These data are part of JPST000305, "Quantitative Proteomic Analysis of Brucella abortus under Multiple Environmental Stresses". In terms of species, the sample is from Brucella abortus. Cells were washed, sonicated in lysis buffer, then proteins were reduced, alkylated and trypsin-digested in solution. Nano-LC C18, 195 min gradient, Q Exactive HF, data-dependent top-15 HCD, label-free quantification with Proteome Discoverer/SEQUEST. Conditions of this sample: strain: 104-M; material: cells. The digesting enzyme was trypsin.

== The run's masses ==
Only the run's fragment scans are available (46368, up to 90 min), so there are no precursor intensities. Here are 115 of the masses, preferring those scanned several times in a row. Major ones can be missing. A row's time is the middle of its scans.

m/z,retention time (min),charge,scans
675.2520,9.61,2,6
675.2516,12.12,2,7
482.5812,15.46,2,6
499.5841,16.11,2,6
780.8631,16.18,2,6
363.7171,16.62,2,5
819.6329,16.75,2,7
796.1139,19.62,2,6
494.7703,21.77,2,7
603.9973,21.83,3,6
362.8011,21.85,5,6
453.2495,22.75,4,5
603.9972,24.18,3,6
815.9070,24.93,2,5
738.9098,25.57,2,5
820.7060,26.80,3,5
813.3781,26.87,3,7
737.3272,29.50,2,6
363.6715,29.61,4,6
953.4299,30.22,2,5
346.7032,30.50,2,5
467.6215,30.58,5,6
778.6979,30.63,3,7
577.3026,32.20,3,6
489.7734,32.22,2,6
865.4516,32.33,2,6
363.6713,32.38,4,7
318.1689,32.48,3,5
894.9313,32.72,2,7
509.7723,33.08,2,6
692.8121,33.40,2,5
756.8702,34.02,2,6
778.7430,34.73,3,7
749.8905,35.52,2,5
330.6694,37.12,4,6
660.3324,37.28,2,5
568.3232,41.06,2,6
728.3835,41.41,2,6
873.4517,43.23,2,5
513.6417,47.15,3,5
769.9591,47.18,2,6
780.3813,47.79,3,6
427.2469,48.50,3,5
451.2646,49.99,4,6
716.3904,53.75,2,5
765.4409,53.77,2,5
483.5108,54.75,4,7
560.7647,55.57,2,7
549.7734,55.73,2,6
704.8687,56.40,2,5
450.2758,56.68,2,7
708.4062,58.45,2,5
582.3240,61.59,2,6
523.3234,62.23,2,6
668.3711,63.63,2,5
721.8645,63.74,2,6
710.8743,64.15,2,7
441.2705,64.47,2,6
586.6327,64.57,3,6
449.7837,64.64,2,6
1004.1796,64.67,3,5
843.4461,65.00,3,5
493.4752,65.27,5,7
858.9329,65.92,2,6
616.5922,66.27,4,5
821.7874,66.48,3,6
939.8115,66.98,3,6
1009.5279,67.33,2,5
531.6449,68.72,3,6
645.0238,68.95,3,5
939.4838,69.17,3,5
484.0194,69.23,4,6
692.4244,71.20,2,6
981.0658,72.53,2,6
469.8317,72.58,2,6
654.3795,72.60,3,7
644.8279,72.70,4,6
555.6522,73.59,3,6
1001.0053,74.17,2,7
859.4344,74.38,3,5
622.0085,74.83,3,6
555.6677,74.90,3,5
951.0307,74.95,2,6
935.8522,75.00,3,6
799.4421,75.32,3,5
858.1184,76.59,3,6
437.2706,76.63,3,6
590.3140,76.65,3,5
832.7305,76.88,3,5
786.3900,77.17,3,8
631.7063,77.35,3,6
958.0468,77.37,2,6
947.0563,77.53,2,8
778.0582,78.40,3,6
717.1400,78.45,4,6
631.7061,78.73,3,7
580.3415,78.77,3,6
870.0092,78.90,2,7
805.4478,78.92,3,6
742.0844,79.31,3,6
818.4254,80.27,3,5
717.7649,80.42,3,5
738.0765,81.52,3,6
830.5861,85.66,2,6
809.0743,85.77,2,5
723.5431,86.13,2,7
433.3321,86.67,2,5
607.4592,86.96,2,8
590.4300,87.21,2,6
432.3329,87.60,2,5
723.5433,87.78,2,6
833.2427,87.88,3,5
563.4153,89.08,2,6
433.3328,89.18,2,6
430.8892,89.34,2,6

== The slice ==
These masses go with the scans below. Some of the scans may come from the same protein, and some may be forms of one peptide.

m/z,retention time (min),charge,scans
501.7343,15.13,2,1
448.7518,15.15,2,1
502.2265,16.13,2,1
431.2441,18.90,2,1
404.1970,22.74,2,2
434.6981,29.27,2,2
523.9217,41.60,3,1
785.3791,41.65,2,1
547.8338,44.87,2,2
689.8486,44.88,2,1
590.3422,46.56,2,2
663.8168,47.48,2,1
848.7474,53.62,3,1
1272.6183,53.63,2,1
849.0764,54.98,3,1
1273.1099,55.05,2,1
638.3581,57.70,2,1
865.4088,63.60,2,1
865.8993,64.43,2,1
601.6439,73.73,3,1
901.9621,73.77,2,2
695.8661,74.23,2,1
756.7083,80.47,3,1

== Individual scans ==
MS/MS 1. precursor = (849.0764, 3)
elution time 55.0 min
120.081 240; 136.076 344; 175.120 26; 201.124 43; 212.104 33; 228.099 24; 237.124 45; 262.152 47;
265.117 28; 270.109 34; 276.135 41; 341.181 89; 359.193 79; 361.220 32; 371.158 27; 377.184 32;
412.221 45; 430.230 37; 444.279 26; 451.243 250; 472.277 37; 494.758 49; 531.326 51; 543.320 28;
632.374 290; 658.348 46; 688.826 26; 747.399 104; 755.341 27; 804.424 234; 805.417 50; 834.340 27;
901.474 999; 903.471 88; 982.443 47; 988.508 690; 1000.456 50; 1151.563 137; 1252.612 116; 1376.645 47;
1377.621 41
Peaks accounted for:
120.081: Imm-F
136.076: Imm-Y
175.120: y1
201.124: b2
237.124: internal TY-CO
262.152: y2
265.117: internal TY
270.109: internal PGD
276.135: internal FQ
341.181: b4-H2O
359.193: b4
361.220: y3
371.158: internal PGDT
377.184: internal TFQ
444.279: a5
451.243: y9(2+)
472.277: b5
494.758: y10(2+)
531.326: y5
543.320: b6
632.374: y6
658.348: b7
747.399: y7
804.424: y8
901.474: y9
988.508: y10
1000.456: b11-H2O
1151.563: y11
1252.612: y12
1376.645: b14-H2O
1377.621: b14-NH3
Putative peptide: ISGTLADN[+0.9840]GSTFQTYSPGDTGLVSR, fairly confident
Source protein: ATP-dependent zinc metalloprotease FtsH (ftsH, Q57BI9)

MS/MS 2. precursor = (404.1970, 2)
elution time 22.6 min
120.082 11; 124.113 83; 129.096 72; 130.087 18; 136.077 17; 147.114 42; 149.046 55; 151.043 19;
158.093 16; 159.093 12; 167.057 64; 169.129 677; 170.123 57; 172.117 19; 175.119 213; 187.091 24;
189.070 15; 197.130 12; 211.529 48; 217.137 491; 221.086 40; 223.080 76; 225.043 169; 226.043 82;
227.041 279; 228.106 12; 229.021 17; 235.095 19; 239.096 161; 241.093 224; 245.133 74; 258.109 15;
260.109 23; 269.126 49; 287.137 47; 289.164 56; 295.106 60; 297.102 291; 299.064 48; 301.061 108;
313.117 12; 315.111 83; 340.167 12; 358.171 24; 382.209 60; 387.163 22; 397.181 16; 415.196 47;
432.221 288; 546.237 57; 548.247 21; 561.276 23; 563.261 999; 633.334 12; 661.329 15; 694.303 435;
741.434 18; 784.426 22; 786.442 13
Peaks accounted for:
158.093: y1-NH3
175.119: y1
189.070: internal MG
217.137: a2
245.133: b2
258.109: internal GAE
260.109: internal MGA
287.137: y2-NH3
358.171: y3-NH3
415.196: y4-NH3
432.221: y4
546.237: y5-NH3
563.261: y5
694.303: y6
Putative peptide: IMMGAER, confident
Source protein: ATP-dependent zinc metalloprotease FtsH (ftsH, Q57BI9)

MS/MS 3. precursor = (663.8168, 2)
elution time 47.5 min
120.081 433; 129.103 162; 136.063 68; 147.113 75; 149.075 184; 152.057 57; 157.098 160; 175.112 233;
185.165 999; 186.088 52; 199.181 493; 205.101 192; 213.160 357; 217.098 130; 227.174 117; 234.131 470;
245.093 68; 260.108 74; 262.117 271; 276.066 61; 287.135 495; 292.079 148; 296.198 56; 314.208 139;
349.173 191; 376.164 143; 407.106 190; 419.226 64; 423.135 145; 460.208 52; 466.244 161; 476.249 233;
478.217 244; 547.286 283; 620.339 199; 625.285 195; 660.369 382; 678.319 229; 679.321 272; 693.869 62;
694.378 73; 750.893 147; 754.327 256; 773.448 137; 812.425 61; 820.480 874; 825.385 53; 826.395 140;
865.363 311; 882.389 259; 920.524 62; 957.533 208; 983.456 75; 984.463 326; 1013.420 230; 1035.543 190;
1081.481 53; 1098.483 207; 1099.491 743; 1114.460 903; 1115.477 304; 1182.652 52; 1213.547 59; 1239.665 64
Peaks accounted for:
120.081: Imm-F
129.103: y1-H2O
147.113: y1
185.165: a2
213.160: b2
296.198: b3-H2O
314.208: b3
349.173: y3
460.208: y4-H2O
478.217: y4
625.285: y5
754.327: y6
865.363: y7-NH3
882.389: y7
1013.420: y8
1213.547: y10
Putative peptide: LVTMQEFEDSK, confident
Source protein: ATP-dependent zinc metalloprotease FtsH (ftsH, Q57BI9)
Probably mixed in: LIDGTFPDYQR, charge 2, m/z 662.83; its peaks: b2 227.174, y3 466.244, y5 678.319, y8 983.456, y9 1098.483

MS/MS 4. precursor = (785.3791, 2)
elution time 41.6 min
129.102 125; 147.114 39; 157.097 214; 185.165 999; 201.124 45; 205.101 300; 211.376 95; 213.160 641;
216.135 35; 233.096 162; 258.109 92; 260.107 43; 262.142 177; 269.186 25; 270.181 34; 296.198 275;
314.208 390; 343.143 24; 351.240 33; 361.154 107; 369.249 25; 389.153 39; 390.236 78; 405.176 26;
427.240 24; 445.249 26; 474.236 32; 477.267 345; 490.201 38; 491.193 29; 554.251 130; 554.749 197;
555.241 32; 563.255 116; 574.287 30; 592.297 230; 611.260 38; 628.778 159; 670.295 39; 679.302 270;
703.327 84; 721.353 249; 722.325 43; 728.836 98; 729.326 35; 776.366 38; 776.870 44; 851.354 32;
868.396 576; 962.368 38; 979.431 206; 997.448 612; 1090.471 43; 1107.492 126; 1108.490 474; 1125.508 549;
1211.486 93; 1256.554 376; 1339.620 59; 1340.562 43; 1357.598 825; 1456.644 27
Relative to scan 3, the neutral mass is about 243.12 Da heavier. The peaks in common include scan 3's b2, b3 and y1. Moved by the same mass: scan 3's y3 to 592.297 (y5 here), y6 to 997.448 (y8 here), y7 to 1125.508 (y9 here), y8 to 1256.554 (y10 here).
Peaks accounted for:
129.102: y1-H2O
147.114: y1
185.165: a2
201.124: internal VT
205.101: internal TM-CO
213.160: b2
216.135: internal SK
233.096: internal TM
258.109: internal QE
260.107: internal MQ
262.142: y2
296.198: b3-H2O
314.208: b3
343.143: internal TMQ-H2O
361.154: internal TMQ
389.153: internal MQE
390.236: y3
405.176: internal QEF
427.240: b4-H2O
445.249: b4
477.267: y4
490.201: internal TMQE
554.251: y9-H2O(2+)
554.749: y9-NH3(2+)
563.255: y9(2+)
574.287: y5-H2O
592.297: y5
628.778: y10(2+)
670.295: y11-H2O(2+)
679.302: y11(2+)
703.327: y6-H2O
728.836: y12(2+)
776.366: prec-H2O(2+)
776.870: prec-NH3(2+)
979.431: y8-H2O
997.448: y8
1107.492: y9-H2O
1108.490: y9-NH3
1125.508: y9
1256.554: y10
1340.562: y11-NH3
1357.598: y11
Putative peptide: LVTMQEFEDSKDK, confident
Source protein: ATP-dependent zinc metalloprotease FtsH (ftsH, Q57BI9)

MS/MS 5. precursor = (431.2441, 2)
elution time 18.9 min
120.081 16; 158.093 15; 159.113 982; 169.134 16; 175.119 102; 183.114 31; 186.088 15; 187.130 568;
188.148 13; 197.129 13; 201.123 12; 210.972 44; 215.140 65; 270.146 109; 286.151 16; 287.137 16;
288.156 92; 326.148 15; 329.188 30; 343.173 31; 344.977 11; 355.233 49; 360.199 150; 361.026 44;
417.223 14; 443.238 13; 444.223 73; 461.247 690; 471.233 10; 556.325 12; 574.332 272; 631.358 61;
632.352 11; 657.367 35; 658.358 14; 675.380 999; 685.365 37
Peaks accounted for:
158.093: y1-NH3
159.113: a2
175.119: y1
183.114: internal VT-H2O
186.088: internal GQ
197.129: internal TI-H2O
201.123: internal VT
215.140: internal TI
270.146: b3-H2O
286.151: y2-NH3
287.137: internal TGQ
288.156: b3
329.188: y6-H2O(2+)
343.173: y3-NH3
360.199: y3
443.238: y4-H2O
444.223: y4-NH3
461.247: y4
556.325: y5-H2O
574.332: y5
657.367: y6-H2O
658.358: y6-NH3
675.380: y6
Putative peptide: SVTITGQR, confident
Source protein: ATP-dependent zinc metalloprotease FtsH (ftsH, Q57BI9)

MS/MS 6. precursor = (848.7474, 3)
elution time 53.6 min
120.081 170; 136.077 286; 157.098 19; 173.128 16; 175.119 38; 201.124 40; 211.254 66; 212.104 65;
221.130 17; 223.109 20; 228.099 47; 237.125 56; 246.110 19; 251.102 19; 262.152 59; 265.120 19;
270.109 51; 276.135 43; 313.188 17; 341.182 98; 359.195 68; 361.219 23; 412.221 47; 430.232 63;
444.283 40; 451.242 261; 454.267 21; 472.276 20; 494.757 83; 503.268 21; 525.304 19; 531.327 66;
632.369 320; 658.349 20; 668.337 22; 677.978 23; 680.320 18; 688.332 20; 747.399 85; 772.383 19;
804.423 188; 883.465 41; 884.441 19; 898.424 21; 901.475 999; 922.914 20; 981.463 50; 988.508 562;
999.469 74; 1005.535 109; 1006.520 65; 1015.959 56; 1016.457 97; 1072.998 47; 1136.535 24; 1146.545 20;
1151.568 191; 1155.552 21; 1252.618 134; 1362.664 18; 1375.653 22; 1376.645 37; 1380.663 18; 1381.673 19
Compared with scan 1, this peptide measures about 0.99 Da lighter. Shared peaks include scan 1's y7, y8, y9, y9(2+), y10, y10(2+), y11 and y12.
Peaks accounted for:
120.081: Imm-F
136.077: Imm-Y
173.128: a2
175.119: y1
201.124: b2
223.109: internal YS-CO
228.099: internal SGT-H2O
237.125: internal TY-CO
246.110: internal SGT
251.102: internal YS
262.152: y2
265.120: internal TY
270.109: internal PGD
276.135: internal FQ
341.182: b4-H2O
359.195: b4
361.219: y3
444.283: a5
451.242: y9(2+)
454.267: b5-H2O
472.276: b5
494.757: y10(2+)
525.304: b6-H2O
531.327: y5
632.369: y6
658.349: b7
747.399: y7
772.383: b8
804.423: y8
883.465: y9-H2O
884.441: y9-NH3
898.424: b10-H2O
901.475: y9
988.508: y10
999.469: b11-H2O
1146.545: b12-H2O
1151.568: y11
1252.618: y12
1362.664: y13-H2O
1375.653: b14-H2O
1376.645: b14-NH3
1380.663: y13
1381.673: y13 isotope
Putative peptide: ISGTLADNGSTFQTYSPGDTGLVSR, confident
Source protein: ATP-dependent zinc metalloprotease FtsH (ftsH, Q57BI9)

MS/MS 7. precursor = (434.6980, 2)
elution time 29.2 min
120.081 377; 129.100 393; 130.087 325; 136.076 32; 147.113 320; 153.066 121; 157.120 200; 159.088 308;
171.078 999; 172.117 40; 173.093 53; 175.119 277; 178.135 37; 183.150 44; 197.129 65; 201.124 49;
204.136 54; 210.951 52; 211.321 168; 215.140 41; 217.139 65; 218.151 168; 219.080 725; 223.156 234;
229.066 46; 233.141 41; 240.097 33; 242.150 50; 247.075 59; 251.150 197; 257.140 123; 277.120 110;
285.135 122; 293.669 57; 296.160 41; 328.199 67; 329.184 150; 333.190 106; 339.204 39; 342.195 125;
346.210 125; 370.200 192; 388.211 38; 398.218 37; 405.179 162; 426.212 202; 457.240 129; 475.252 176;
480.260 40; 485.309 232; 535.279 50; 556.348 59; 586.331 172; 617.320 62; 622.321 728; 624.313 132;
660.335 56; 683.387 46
Peaks accounted for:
120.081: Imm-F
130.087: y1-NH3
147.113: y1
201.124: y2-NH3
218.151: y2
219.080: a2
229.066: b2-H2O
247.075: b2
328.199: y3-H2O
329.184: y3-NH3
346.210: y3
405.179: internal FEQ
457.240: y4-H2O
475.252: y4
622.321: y5
Putative peptide: DMFEQAK, confident
Source protein: ATP-dependent zinc metalloprotease FtsH (ftsH, Q57BI9)

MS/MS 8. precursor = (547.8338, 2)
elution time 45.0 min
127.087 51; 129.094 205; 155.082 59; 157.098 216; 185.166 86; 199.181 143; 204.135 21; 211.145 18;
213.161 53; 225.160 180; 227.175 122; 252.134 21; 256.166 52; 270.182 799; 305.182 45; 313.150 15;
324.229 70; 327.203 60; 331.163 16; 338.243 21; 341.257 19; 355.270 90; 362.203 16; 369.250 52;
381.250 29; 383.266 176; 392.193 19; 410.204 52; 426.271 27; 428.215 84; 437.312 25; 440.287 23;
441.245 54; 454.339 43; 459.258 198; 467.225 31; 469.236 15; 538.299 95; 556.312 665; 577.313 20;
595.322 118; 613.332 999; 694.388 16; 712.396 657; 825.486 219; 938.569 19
Peaks accounted for:
127.087: internal GP-CO
155.082: internal GP
157.098: b2
185.166: internal VL-CO
199.181: internal LL-CO
204.135: y2
213.161: internal VL
227.175: internal LL
252.134: internal GPP
270.182: b3
305.182: y3
313.150: internal PGTG
355.270: a4
362.203: y4
383.266: b4
410.204: internal PPGTG
441.245: y5-H2O
459.258: y5
538.299: y6-H2O
556.312: y6
595.322: y7-H2O
613.332: y7
694.388: y8-H2O
712.396: y8
825.486: y9
938.569: y10
Putative peptide: GVLLVGPPGTGK, confident
Source protein: ATP-dependent zinc metalloprotease FtsH (ftsH, Q57BI9)

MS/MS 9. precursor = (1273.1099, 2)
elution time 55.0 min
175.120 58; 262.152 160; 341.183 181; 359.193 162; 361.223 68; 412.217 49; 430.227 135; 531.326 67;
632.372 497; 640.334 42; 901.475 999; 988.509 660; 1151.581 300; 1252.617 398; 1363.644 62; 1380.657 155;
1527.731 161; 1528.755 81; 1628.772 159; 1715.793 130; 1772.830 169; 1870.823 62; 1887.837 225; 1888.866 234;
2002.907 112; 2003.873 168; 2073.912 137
The same neutral mass as scan 1, at another charge and at about the same time. Recurring here: scan 1's y2, y3, y5, y6, y9, y10, y11 and y12.
Peaks accounted for:
175.120: y1
262.152: y2
341.183: b4-H2O
359.193: b4
361.223: y3
531.326: y5
632.372: y6
640.334: b7-H2O
901.475: y9
988.509: y10
1151.581: y11
1252.617: y12
1363.644: y13-NH3
1380.657: y13
1527.731: y14
1628.772: y15
1715.793: y16
1772.830: y17
1870.823: y18-NH3
1887.837: y18
2002.907: y19
2073.912: y20
Putative peptide: ISGTLADN[+0.9840]GSTFQTYSPGDTGLVSR, confident
Source protein: ATP-dependent zinc metalloprotease FtsH (ftsH, Q57BI9)

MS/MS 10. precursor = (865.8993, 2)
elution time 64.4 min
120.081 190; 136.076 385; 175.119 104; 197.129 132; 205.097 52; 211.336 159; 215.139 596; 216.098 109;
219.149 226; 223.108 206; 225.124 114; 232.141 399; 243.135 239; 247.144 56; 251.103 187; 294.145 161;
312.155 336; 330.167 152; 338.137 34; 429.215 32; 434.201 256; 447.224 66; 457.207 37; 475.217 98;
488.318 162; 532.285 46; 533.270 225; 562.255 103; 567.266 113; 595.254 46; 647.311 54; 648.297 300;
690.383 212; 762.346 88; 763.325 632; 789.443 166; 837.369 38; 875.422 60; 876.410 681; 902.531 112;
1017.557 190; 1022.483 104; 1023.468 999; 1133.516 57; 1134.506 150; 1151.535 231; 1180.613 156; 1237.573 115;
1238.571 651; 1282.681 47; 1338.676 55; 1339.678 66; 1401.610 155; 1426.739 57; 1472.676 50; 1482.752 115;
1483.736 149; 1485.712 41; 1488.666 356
Peaks accounted for:
120.081: Imm-F
136.076: Imm-Y
175.119: y1
215.139: a2
216.098: internal SQ
223.108: internal SY-CO
225.124: b2-H2O
232.141: y2
243.135: b2
251.103: internal SY
312.155: b3-H2O
330.167: b3
338.137: internal SYS
434.201: y4
475.217: b4-H2O
533.270: y5
562.255: b5-H2O
567.266: y10-H2O(2+)
648.297: y6
763.325: y7
876.410: y8
1023.468: y9
1133.516: y10-H2O
1134.506: y10-NH3
1151.535: y10
1238.571: y11
1488.666: y13
Putative peptide: EISYSQFIDDVSN[+0.9840]GR, confident
Source protein: ATP-dependent zinc metalloprotease FtsH (ftsH, Q57BI9)

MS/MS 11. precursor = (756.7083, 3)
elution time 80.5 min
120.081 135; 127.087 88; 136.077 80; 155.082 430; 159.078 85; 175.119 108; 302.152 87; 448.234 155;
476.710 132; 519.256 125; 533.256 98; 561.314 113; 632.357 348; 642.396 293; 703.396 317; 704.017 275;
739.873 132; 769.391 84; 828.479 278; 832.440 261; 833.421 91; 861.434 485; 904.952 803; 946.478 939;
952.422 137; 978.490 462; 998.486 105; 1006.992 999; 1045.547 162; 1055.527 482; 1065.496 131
Peaks accounted for:
120.081: Imm-F
127.087: internal PG-CO
155.082: internal PG
159.078: b2
175.119: y1
302.152: internal PGF
448.234: y4
561.314: y5
632.357: y6
703.396: y7
704.017: y21(3+)
832.440: y8
861.434: y17(2+)
904.952: y18(2+)
946.478: y9
978.490: y19(2+)
998.486: y20-NH3(2+)
1006.992: y20(2+)
1045.547: y10
1055.527: y21(2+)
Putative peptide: GTPGFSGADLANLVNEAALMAAR with a sodium ion in place of a proton (+21.982 Da); the site is not settled, fairly confident
Source protein: ATP-dependent zinc metalloprotease FtsH (ftsH, Q57BI9)

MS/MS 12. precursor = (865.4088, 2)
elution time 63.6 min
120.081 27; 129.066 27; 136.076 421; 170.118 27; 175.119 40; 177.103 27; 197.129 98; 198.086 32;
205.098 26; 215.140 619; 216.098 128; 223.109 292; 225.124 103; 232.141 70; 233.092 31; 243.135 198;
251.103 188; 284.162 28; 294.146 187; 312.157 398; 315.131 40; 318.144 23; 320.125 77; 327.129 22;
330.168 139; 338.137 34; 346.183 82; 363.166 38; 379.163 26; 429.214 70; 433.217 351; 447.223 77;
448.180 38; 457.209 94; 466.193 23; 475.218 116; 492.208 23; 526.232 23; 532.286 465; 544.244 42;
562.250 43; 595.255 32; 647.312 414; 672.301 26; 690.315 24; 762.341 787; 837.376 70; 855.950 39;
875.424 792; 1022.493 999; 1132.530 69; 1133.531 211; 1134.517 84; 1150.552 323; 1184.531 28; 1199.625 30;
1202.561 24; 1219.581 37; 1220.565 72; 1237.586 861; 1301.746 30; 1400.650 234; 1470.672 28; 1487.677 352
Compared with scan 10, the neutral mass is about 0.98 Da lighter. Recurring here: scan 10's b2, b3, y1 and y2. Moved by the same mass: scan 10's y4 to 433.217, y5 to 532.286, y6 to 647.312, y7 to 762.341, y8 to 875.424.
Peaks accounted for:
120.081: Imm-F
136.076: Imm-Y
175.119: y1
198.086: internal SQ-H2O
215.140: a2
216.098: internal SQ
223.109: internal SY-CO
225.124: b2-H2O
232.141: y2
233.092: internal SY-H2O
243.135: b2
251.103: internal SY
312.157: b3-H2O
320.125: internal SYS-H2O
330.168: b3
338.137: internal SYS
346.183: y3
363.166: internal SQF
379.163: internal YSQ
429.214: y8-H2O(2+)
433.217: y4
466.193: internal SYSQ
475.218: b4-H2O
526.232: internal YSQF
532.286: y5
562.250: b5-H2O
647.312: y6
690.315: b6-H2O
762.341: y7
837.376: b7-H2O
875.424: y8
1022.493: y9
1133.531: y10-NH3
1150.552: y10
1219.581: y11-H2O
1220.565: y11-NH3
1237.586: y11
1400.650: y12
1487.677: y13
Putative peptide: EISYSQFIDDVSNGR, confident
Source protein: ATP-dependent zinc metalloprotease FtsH (ftsH, Q57BI9)

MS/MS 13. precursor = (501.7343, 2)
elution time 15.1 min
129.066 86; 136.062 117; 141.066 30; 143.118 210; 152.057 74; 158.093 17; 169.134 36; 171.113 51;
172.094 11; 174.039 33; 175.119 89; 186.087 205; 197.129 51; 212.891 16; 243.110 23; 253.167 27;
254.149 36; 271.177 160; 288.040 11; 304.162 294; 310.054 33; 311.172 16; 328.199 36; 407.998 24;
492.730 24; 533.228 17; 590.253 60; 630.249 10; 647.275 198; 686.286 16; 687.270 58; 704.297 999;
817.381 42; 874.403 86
Peaks accounted for:
129.066: b2
143.118: internal GL-CO
158.093: a3
171.113: internal GL
175.119: y1
186.087: b3
304.162: y2
492.730: prec-H2O(2+)
533.228: y4
590.253: y5
630.249: y6-NH3
647.275: y6
686.286: y7-H2O
687.270: y7-NH3
704.297: y7
817.381: y8
874.403: y9
Putative peptide: GAGLGGGNDER, confident
Source protein: ATP-dependent zinc metalloprotease FtsH (ftsH, Q57BI9)

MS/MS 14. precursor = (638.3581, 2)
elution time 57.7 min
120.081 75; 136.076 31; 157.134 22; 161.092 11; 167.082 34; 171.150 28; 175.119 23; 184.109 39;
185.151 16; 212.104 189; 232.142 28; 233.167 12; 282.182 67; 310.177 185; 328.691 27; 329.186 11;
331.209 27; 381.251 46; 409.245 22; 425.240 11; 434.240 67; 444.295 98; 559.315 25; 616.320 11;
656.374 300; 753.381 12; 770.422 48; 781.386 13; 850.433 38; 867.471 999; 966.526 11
Peaks accounted for:
175.119: y1
184.109: internal PN-CO
212.104: internal PN
232.142: y2
282.182: a3
310.177: b3
328.691: y6(2+)
331.209: y3
381.251: a4
409.245: b4
425.240: internal PDIV
434.240: y8(2+)
444.295: y4
656.374: y6
770.422: y7
867.471: y8
Putative peptide: [-17.0265]-QVVVPNPDIVGR, confident
Source protein: ATP-dependent zinc metalloprotease FtsH (ftsH, Q57BI9)

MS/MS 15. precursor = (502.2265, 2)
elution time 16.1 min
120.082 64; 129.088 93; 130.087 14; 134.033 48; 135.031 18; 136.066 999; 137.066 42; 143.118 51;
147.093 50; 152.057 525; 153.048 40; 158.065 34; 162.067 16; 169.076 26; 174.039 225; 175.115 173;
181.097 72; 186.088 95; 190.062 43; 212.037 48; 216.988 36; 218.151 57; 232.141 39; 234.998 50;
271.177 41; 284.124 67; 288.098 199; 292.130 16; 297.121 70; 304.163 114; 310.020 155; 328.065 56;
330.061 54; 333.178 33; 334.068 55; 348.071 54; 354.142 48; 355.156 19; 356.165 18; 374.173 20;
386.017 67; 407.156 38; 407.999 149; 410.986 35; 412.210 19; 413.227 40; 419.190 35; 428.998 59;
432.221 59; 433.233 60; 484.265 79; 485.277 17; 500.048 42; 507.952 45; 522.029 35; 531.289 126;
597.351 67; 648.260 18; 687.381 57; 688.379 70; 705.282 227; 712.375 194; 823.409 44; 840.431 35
Relative to scan 13, the neutral mass is about 0.98 Da heavier. Recurring here: scan 13's b3 and y2. Shifted by that mass: that scan's y6 to 648.260, y7 to 705.282.
Peaks accounted for:
186.088: b3
304.163: y2
419.190: y3
648.260: y6
705.282: y7
Putative peptide: GAGLGGGN[+0.9840]DER, leaning
Source protein: ATP-dependent zinc metalloprotease FtsH (ftsH, Q57BI9), if the peptide is right

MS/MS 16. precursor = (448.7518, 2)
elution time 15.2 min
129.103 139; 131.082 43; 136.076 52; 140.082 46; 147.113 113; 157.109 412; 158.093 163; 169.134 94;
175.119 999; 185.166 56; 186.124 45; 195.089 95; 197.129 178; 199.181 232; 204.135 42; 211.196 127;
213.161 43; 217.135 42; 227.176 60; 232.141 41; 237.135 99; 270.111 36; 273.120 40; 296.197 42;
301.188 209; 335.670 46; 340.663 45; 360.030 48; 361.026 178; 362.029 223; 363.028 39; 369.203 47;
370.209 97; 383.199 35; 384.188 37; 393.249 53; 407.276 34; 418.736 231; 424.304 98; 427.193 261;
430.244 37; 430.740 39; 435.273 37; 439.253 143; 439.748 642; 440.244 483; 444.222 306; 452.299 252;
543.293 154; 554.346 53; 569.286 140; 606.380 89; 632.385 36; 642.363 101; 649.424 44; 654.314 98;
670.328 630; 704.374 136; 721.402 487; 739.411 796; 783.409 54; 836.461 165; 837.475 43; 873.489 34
Peaks accounted for:
157.109: y1-H2O
158.093: y1-NH3
175.119: y1
199.181: a2
227.176: b2
232.141: y2
335.670: y6(2+)
369.203: y3
383.199: y7-H2O(2+)
439.253: b4-H2O
439.748: prec-H2O(2+)
440.244: y4
569.286: y5
670.328: y6
704.374: b7-H2O
783.409: y7
Putative peptide: LLTEAHGR, confident
Source protein: ATP-dependent zinc metalloprotease FtsH (ftsH, Q57BI9)

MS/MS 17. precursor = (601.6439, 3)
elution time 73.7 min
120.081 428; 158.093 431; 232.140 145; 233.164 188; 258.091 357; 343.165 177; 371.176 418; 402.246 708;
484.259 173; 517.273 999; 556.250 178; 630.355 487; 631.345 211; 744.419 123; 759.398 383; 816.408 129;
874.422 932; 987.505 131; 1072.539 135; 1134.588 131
Peaks accounted for:
120.081: Imm-F
158.093: a2
232.140: y2
258.091: internal PC[+57.0215]
371.176: internal PC[+57.0215]I
402.246: y4
484.259: internal PC[+57.0215]II
517.273: y5
556.250: b5
630.355: y6
759.398: y7
816.408: b7
874.422: y8
987.505: y9
1134.588: y10
Putative peptide: NAPC[+57.0215]IIFIDEIDAVGR, confident
Source protein: ATP-dependent zinc metalloprotease FtsH (ftsH, Q57BI9)

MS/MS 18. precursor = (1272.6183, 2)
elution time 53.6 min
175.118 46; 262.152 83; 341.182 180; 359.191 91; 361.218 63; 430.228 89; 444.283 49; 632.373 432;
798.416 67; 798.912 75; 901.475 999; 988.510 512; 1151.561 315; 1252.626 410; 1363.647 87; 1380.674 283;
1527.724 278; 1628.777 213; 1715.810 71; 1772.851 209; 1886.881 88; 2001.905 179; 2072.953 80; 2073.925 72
Same neutral mass as scan 6, at another charge and at about the same time. Shared peaks include that scan's y2, y3, y6, y9, y10, y11, y12 and y13.
Peaks accounted for:
175.118: y1
262.152: y2
341.182: b4-H2O
359.191: b4
361.218: y3
632.373: y6
901.475: y9
988.510: y10
1151.561: y11
1252.626: y12
1363.647: y13-NH3
1380.674: y13
1527.724: y14
1628.777: y15
1715.810: y16
1772.851: y17
1886.881: y18
2001.905: y19
2072.953: y20
Putative peptide: ISGTLADNGSTFQTYSPGDTGLVSR, confident
Source protein: ATP-dependent zinc metalloprotease FtsH (ftsH, Q57BI9)

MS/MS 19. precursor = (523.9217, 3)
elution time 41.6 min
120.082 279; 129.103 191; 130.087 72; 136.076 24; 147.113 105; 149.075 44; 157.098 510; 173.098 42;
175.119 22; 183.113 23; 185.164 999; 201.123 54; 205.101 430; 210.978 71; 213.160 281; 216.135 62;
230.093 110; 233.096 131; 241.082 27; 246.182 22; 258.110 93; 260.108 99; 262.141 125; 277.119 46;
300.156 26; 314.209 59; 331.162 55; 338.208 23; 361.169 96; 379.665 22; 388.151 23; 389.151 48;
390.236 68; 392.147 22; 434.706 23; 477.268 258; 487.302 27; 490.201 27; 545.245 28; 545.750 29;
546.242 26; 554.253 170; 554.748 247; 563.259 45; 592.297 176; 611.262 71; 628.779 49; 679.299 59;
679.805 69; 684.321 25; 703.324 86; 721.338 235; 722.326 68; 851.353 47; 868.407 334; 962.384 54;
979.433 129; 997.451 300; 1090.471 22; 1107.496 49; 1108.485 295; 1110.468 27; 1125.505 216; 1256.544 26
The same neutral mass as scan 4, in a different charge state and at about the same time. The peaks in common include scan 4's y4, y5, y8, y9, y9(2+), y10, y10(2+) and y11(2+).
Peaks accounted for:
120.082: Imm-F
129.103: y1-H2O
130.087: y1-NH3
147.113: y1
183.113: internal VT-H2O
185.164: a2
201.123: internal VT
205.101: internal TM-CO
213.160: b2
216.135: internal SK
233.096: internal TM
258.110: internal QE
260.108: internal MQ
262.141: y2
277.119: internal EF
314.209: b3
331.162: internal DSK
361.169: y6(2+)
389.151: internal MQE
390.236: y3
392.147: internal FED
434.706: y7(2+)
477.268: y4
490.201: internal TMQE
554.253: y9-H2O(2+)
554.748: y9-NH3(2+)
563.259: y9(2+)
592.297: y5
628.779: y10(2+)
679.299: y11(2+)
679.805: y11(2+) isotope
703.324: y6-H2O
721.338: y6
868.407: y7
979.433: y8-H2O
997.451: y8
1107.496: y9-H2O
1108.485: y9-NH3
1125.505: y9
1256.544: y10
Putative peptide: LVTMQEFEDSKDK, confident
Source protein: ATP-dependent zinc metalloprotease FtsH (ftsH, Q57BI9)

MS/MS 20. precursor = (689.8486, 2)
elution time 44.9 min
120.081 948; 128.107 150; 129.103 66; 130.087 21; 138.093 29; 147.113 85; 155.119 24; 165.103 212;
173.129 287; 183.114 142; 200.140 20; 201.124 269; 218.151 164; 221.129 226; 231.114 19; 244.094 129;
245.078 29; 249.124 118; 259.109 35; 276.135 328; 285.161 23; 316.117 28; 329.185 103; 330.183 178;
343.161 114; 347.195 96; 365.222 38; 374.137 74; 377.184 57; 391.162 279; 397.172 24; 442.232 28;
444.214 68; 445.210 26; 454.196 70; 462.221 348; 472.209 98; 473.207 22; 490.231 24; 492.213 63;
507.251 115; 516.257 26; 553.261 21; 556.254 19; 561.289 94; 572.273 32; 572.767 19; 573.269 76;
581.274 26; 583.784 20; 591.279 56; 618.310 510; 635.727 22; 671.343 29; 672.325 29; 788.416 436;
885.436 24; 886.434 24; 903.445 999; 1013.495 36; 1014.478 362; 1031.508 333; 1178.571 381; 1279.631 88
Peaks accounted for:
120.081: Imm-F
129.103: y1-H2O
130.087: y1-NH3
147.113: y1
173.129: a2
183.114: b2-H2O
200.140: y2-H2O
201.124: b2
218.151: y2
221.129: internal TF-CO
231.114: internal TF-H2O
244.094: internal QD
245.078: internal DE
249.124: internal TF
276.135: internal FQ
316.117: internal DEA
329.185: y3-H2O
330.183: b3-H2O
343.161: internal QDV
347.195: y3
377.184: internal TFQ
391.162: internal FQD
444.214: y4-H2O
462.221: y4
490.231: internal FQDV
492.213: internal TFQD
507.251: y10-H2O(2+)
516.257: y10(2+)
561.289: y5
573.269: b5-H2O
581.274: y11-NH3(2+)
591.279: b5
618.310: y6
671.343: y7-H2O
788.416: y8
885.436: y9-H2O
886.434: y9-H2O isotope
903.445: y9
1013.495: y10-H2O
1031.508: y10
1178.571: y11
1279.631: y12
Putative peptide: VTFQDVAGVDEAK, confident
Source protein: ATP-dependent zinc metalloprotease FtsH (ftsH, Q57BI9)

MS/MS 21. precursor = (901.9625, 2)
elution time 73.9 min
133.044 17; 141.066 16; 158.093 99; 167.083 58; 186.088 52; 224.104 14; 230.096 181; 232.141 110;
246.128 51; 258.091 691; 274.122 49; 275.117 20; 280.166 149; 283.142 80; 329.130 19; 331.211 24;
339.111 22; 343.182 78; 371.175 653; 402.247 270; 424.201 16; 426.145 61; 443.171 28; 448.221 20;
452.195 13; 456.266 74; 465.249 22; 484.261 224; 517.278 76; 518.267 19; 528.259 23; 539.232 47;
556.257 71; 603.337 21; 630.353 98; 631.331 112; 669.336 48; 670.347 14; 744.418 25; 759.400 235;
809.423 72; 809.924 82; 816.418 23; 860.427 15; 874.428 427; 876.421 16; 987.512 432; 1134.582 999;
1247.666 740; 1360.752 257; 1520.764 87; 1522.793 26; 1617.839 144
The same neutral mass as scan 17, in a different charge state and at about the same time. Shared peaks include scan 17's y2, y4, y5, y6, y7, y8, y9 and y10.
Peaks accounted for:
133.044: Imm-C(cam)
158.093: a2
186.088: b2
230.096: internal PC[+57.0215]-CO
232.141: y2
246.128: internal C[+57.0215]I-CO
258.091: internal PC[+57.0215]
274.122: internal C[+57.0215]I
283.142: b3
329.130: internal APC[+57.0215]
331.211: y3
371.175: internal PC[+57.0215]I
402.247: y4
426.145: b4-NH3
443.171: b4
484.261: internal PC[+57.0215]II
517.278: y5
528.259: a5
539.232: b5-NH3
556.257: b5
630.353: y6
631.331: internal PC[+57.0215]IIF
669.336: b6
744.418: internal PC[+57.0215]IIFI
759.400: y7
809.423: y14(2+)
809.924: y14(2+) isotope
816.418: b7
874.428: y8
987.512: y9
1134.582: y10
1247.666: y11
1360.752: y12
1520.764: y13
1617.839: y14
Putative peptide: NAPC[+57.0215]IIFIDEIDAVGR, confident
Source protein: ATP-dependent zinc metalloprotease FtsH (ftsH, Q57BI9)

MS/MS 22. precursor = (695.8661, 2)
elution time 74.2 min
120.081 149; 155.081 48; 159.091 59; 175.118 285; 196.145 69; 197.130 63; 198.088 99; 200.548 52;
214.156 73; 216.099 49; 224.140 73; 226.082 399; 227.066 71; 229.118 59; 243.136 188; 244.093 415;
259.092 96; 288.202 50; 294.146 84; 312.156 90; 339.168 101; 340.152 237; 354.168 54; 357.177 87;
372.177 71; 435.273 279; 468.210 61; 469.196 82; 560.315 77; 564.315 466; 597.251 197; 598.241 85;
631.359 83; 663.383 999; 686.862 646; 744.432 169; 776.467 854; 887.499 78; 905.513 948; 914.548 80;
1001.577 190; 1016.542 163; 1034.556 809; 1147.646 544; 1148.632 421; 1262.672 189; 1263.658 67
Peaks accounted for:
120.081: Imm-F
175.118: y1
216.099: a2
226.082: b2-H2O
227.066: b2-NH3
229.118: internal DL
243.136: internal LE
244.093: b2
259.092: internal EE
288.202: y2
339.168: b3-H2O
340.152: b3-NH3
354.168: internal LEE-H2O
357.177: b3
372.177: internal LEE
435.273: y3
468.210: b4-H2O
469.196: b4-NH3
564.315: y4
597.251: b5-H2O
598.241: b5-NH3
663.383: y5
686.862: prec-H2O(2+)
776.467: y6
887.499: y7-H2O
905.513: y7
1016.542: y8-H2O
1034.556: y8
1147.646: y9
1262.672: y10
Putative peptide: QDLEEIVEFLR, confident
Source protein: ATP-dependent zinc metalloprotease FtsH (ftsH, Q57BI9)
Probably mixed in: QLFSGLLASIAGGR, charge 2, m/z 695.40; its peaks: y6 560.315, y8 744.432, y10 914.548, y11 1001.577

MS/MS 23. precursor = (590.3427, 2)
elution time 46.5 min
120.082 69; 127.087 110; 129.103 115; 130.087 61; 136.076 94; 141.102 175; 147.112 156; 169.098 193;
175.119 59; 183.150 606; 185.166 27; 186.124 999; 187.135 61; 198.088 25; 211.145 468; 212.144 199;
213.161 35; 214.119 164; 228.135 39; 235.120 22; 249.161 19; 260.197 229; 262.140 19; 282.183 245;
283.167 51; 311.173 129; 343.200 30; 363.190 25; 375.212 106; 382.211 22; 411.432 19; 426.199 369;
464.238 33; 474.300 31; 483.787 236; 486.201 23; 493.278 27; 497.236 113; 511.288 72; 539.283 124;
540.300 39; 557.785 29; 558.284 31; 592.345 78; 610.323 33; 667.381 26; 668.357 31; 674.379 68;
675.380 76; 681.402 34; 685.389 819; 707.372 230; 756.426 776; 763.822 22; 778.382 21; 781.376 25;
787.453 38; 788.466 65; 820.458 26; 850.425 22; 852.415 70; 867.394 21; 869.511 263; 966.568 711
Peaks accounted for:
129.103: y1-H2O
130.087: y1-NH3
141.102: internal AP-CO
147.112: y1
169.098: internal AP
183.150: internal PL-CO
186.124: a2
211.145: internal PL
214.119: b2
260.197: y2
282.183: internal PLA
311.173: b3
343.200: y6(2+)
382.211: internal APNV
426.199: internal PNVD
474.300: y4
483.787: y9(2+)
493.278: internal PLAPN
539.283: internal PNVDI
592.345: b6
667.381: y6-H2O
668.357: y6-NH3
685.389: y6
756.426: y7
787.453: b8-H2O
869.511: y8
966.568: y9
Putative peptide: NVPLAPNVDIK, confident
Source protein: ATP-dependent zinc metalloprotease FtsH (ftsH, Q57BI9)

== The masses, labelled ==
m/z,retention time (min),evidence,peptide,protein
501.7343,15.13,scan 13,GAGLGGGNDER,ftsH
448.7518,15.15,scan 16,LLTEAHGR,ftsH
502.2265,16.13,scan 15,GAGLGGGN[+0.9840]DER (uncertain),"ftsH, if the peptide is right"
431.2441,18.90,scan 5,SVTITGQR,ftsH
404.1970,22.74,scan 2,IMMGAER,ftsH
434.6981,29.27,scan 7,DMFEQAK,ftsH
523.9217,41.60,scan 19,LVTMQEFEDSKDK,ftsH
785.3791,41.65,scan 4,LVTMQEFEDSKDK,ftsH
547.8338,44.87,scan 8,GVLLVGPPGTGK,ftsH
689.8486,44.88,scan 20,VTFQDVAGVDEAK,ftsH
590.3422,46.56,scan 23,NVPLAPNVDIK,ftsH
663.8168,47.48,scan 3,LVTMQEFEDSK,ftsH
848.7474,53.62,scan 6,ISGTLADNGSTFQTYSPGDTGLVSR,ftsH
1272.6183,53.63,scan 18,ISGTLADNGSTFQTYSPGDTGLVSR,ftsH
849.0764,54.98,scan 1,ISGTLADN[+0.9840]GSTFQTYSPGDTGLVSR,ftsH
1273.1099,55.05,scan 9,ISGTLADN[+0.9840]GSTFQTYSPGDTGLVSR,ftsH
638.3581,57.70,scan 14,[-17.0265]-QVVVPNPDIVGR,ftsH
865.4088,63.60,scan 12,EISYSQFIDDVSNGR,ftsH
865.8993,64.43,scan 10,EISYSQFIDDVSN[+0.9840]GR,ftsH
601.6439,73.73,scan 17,NAPC[+57.0215]IIFIDEIDAVGR,ftsH
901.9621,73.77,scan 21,NAPC[+57.0215]IIFIDEIDAVGR,ftsH
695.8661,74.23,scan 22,QDLEEIVEFLR,ftsH
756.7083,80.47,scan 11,GTPGFSGADLANLVNEAALMAAR with a sodium ion in place of a proton (+21.982 Da) (unlocalised),ftsH

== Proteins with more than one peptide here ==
- Scans 1, 2, 3, 4, 5, 6, 7, 8, 9, 10, 11, 12, 13, 14, 16, 17, 18, 19, 20, 21, 22 and 23: 16 peptides of ATP-dependent zinc metalloprotease FtsH (ftsH, Q57BI9). These scans cover residues 36-50, 53-85, 146-177, 192-203, 240-246, 248-263, 266-276, 321-332, 342-352, 357-379 and 384-403 of its 644 residues. Scan 15 may belong here too.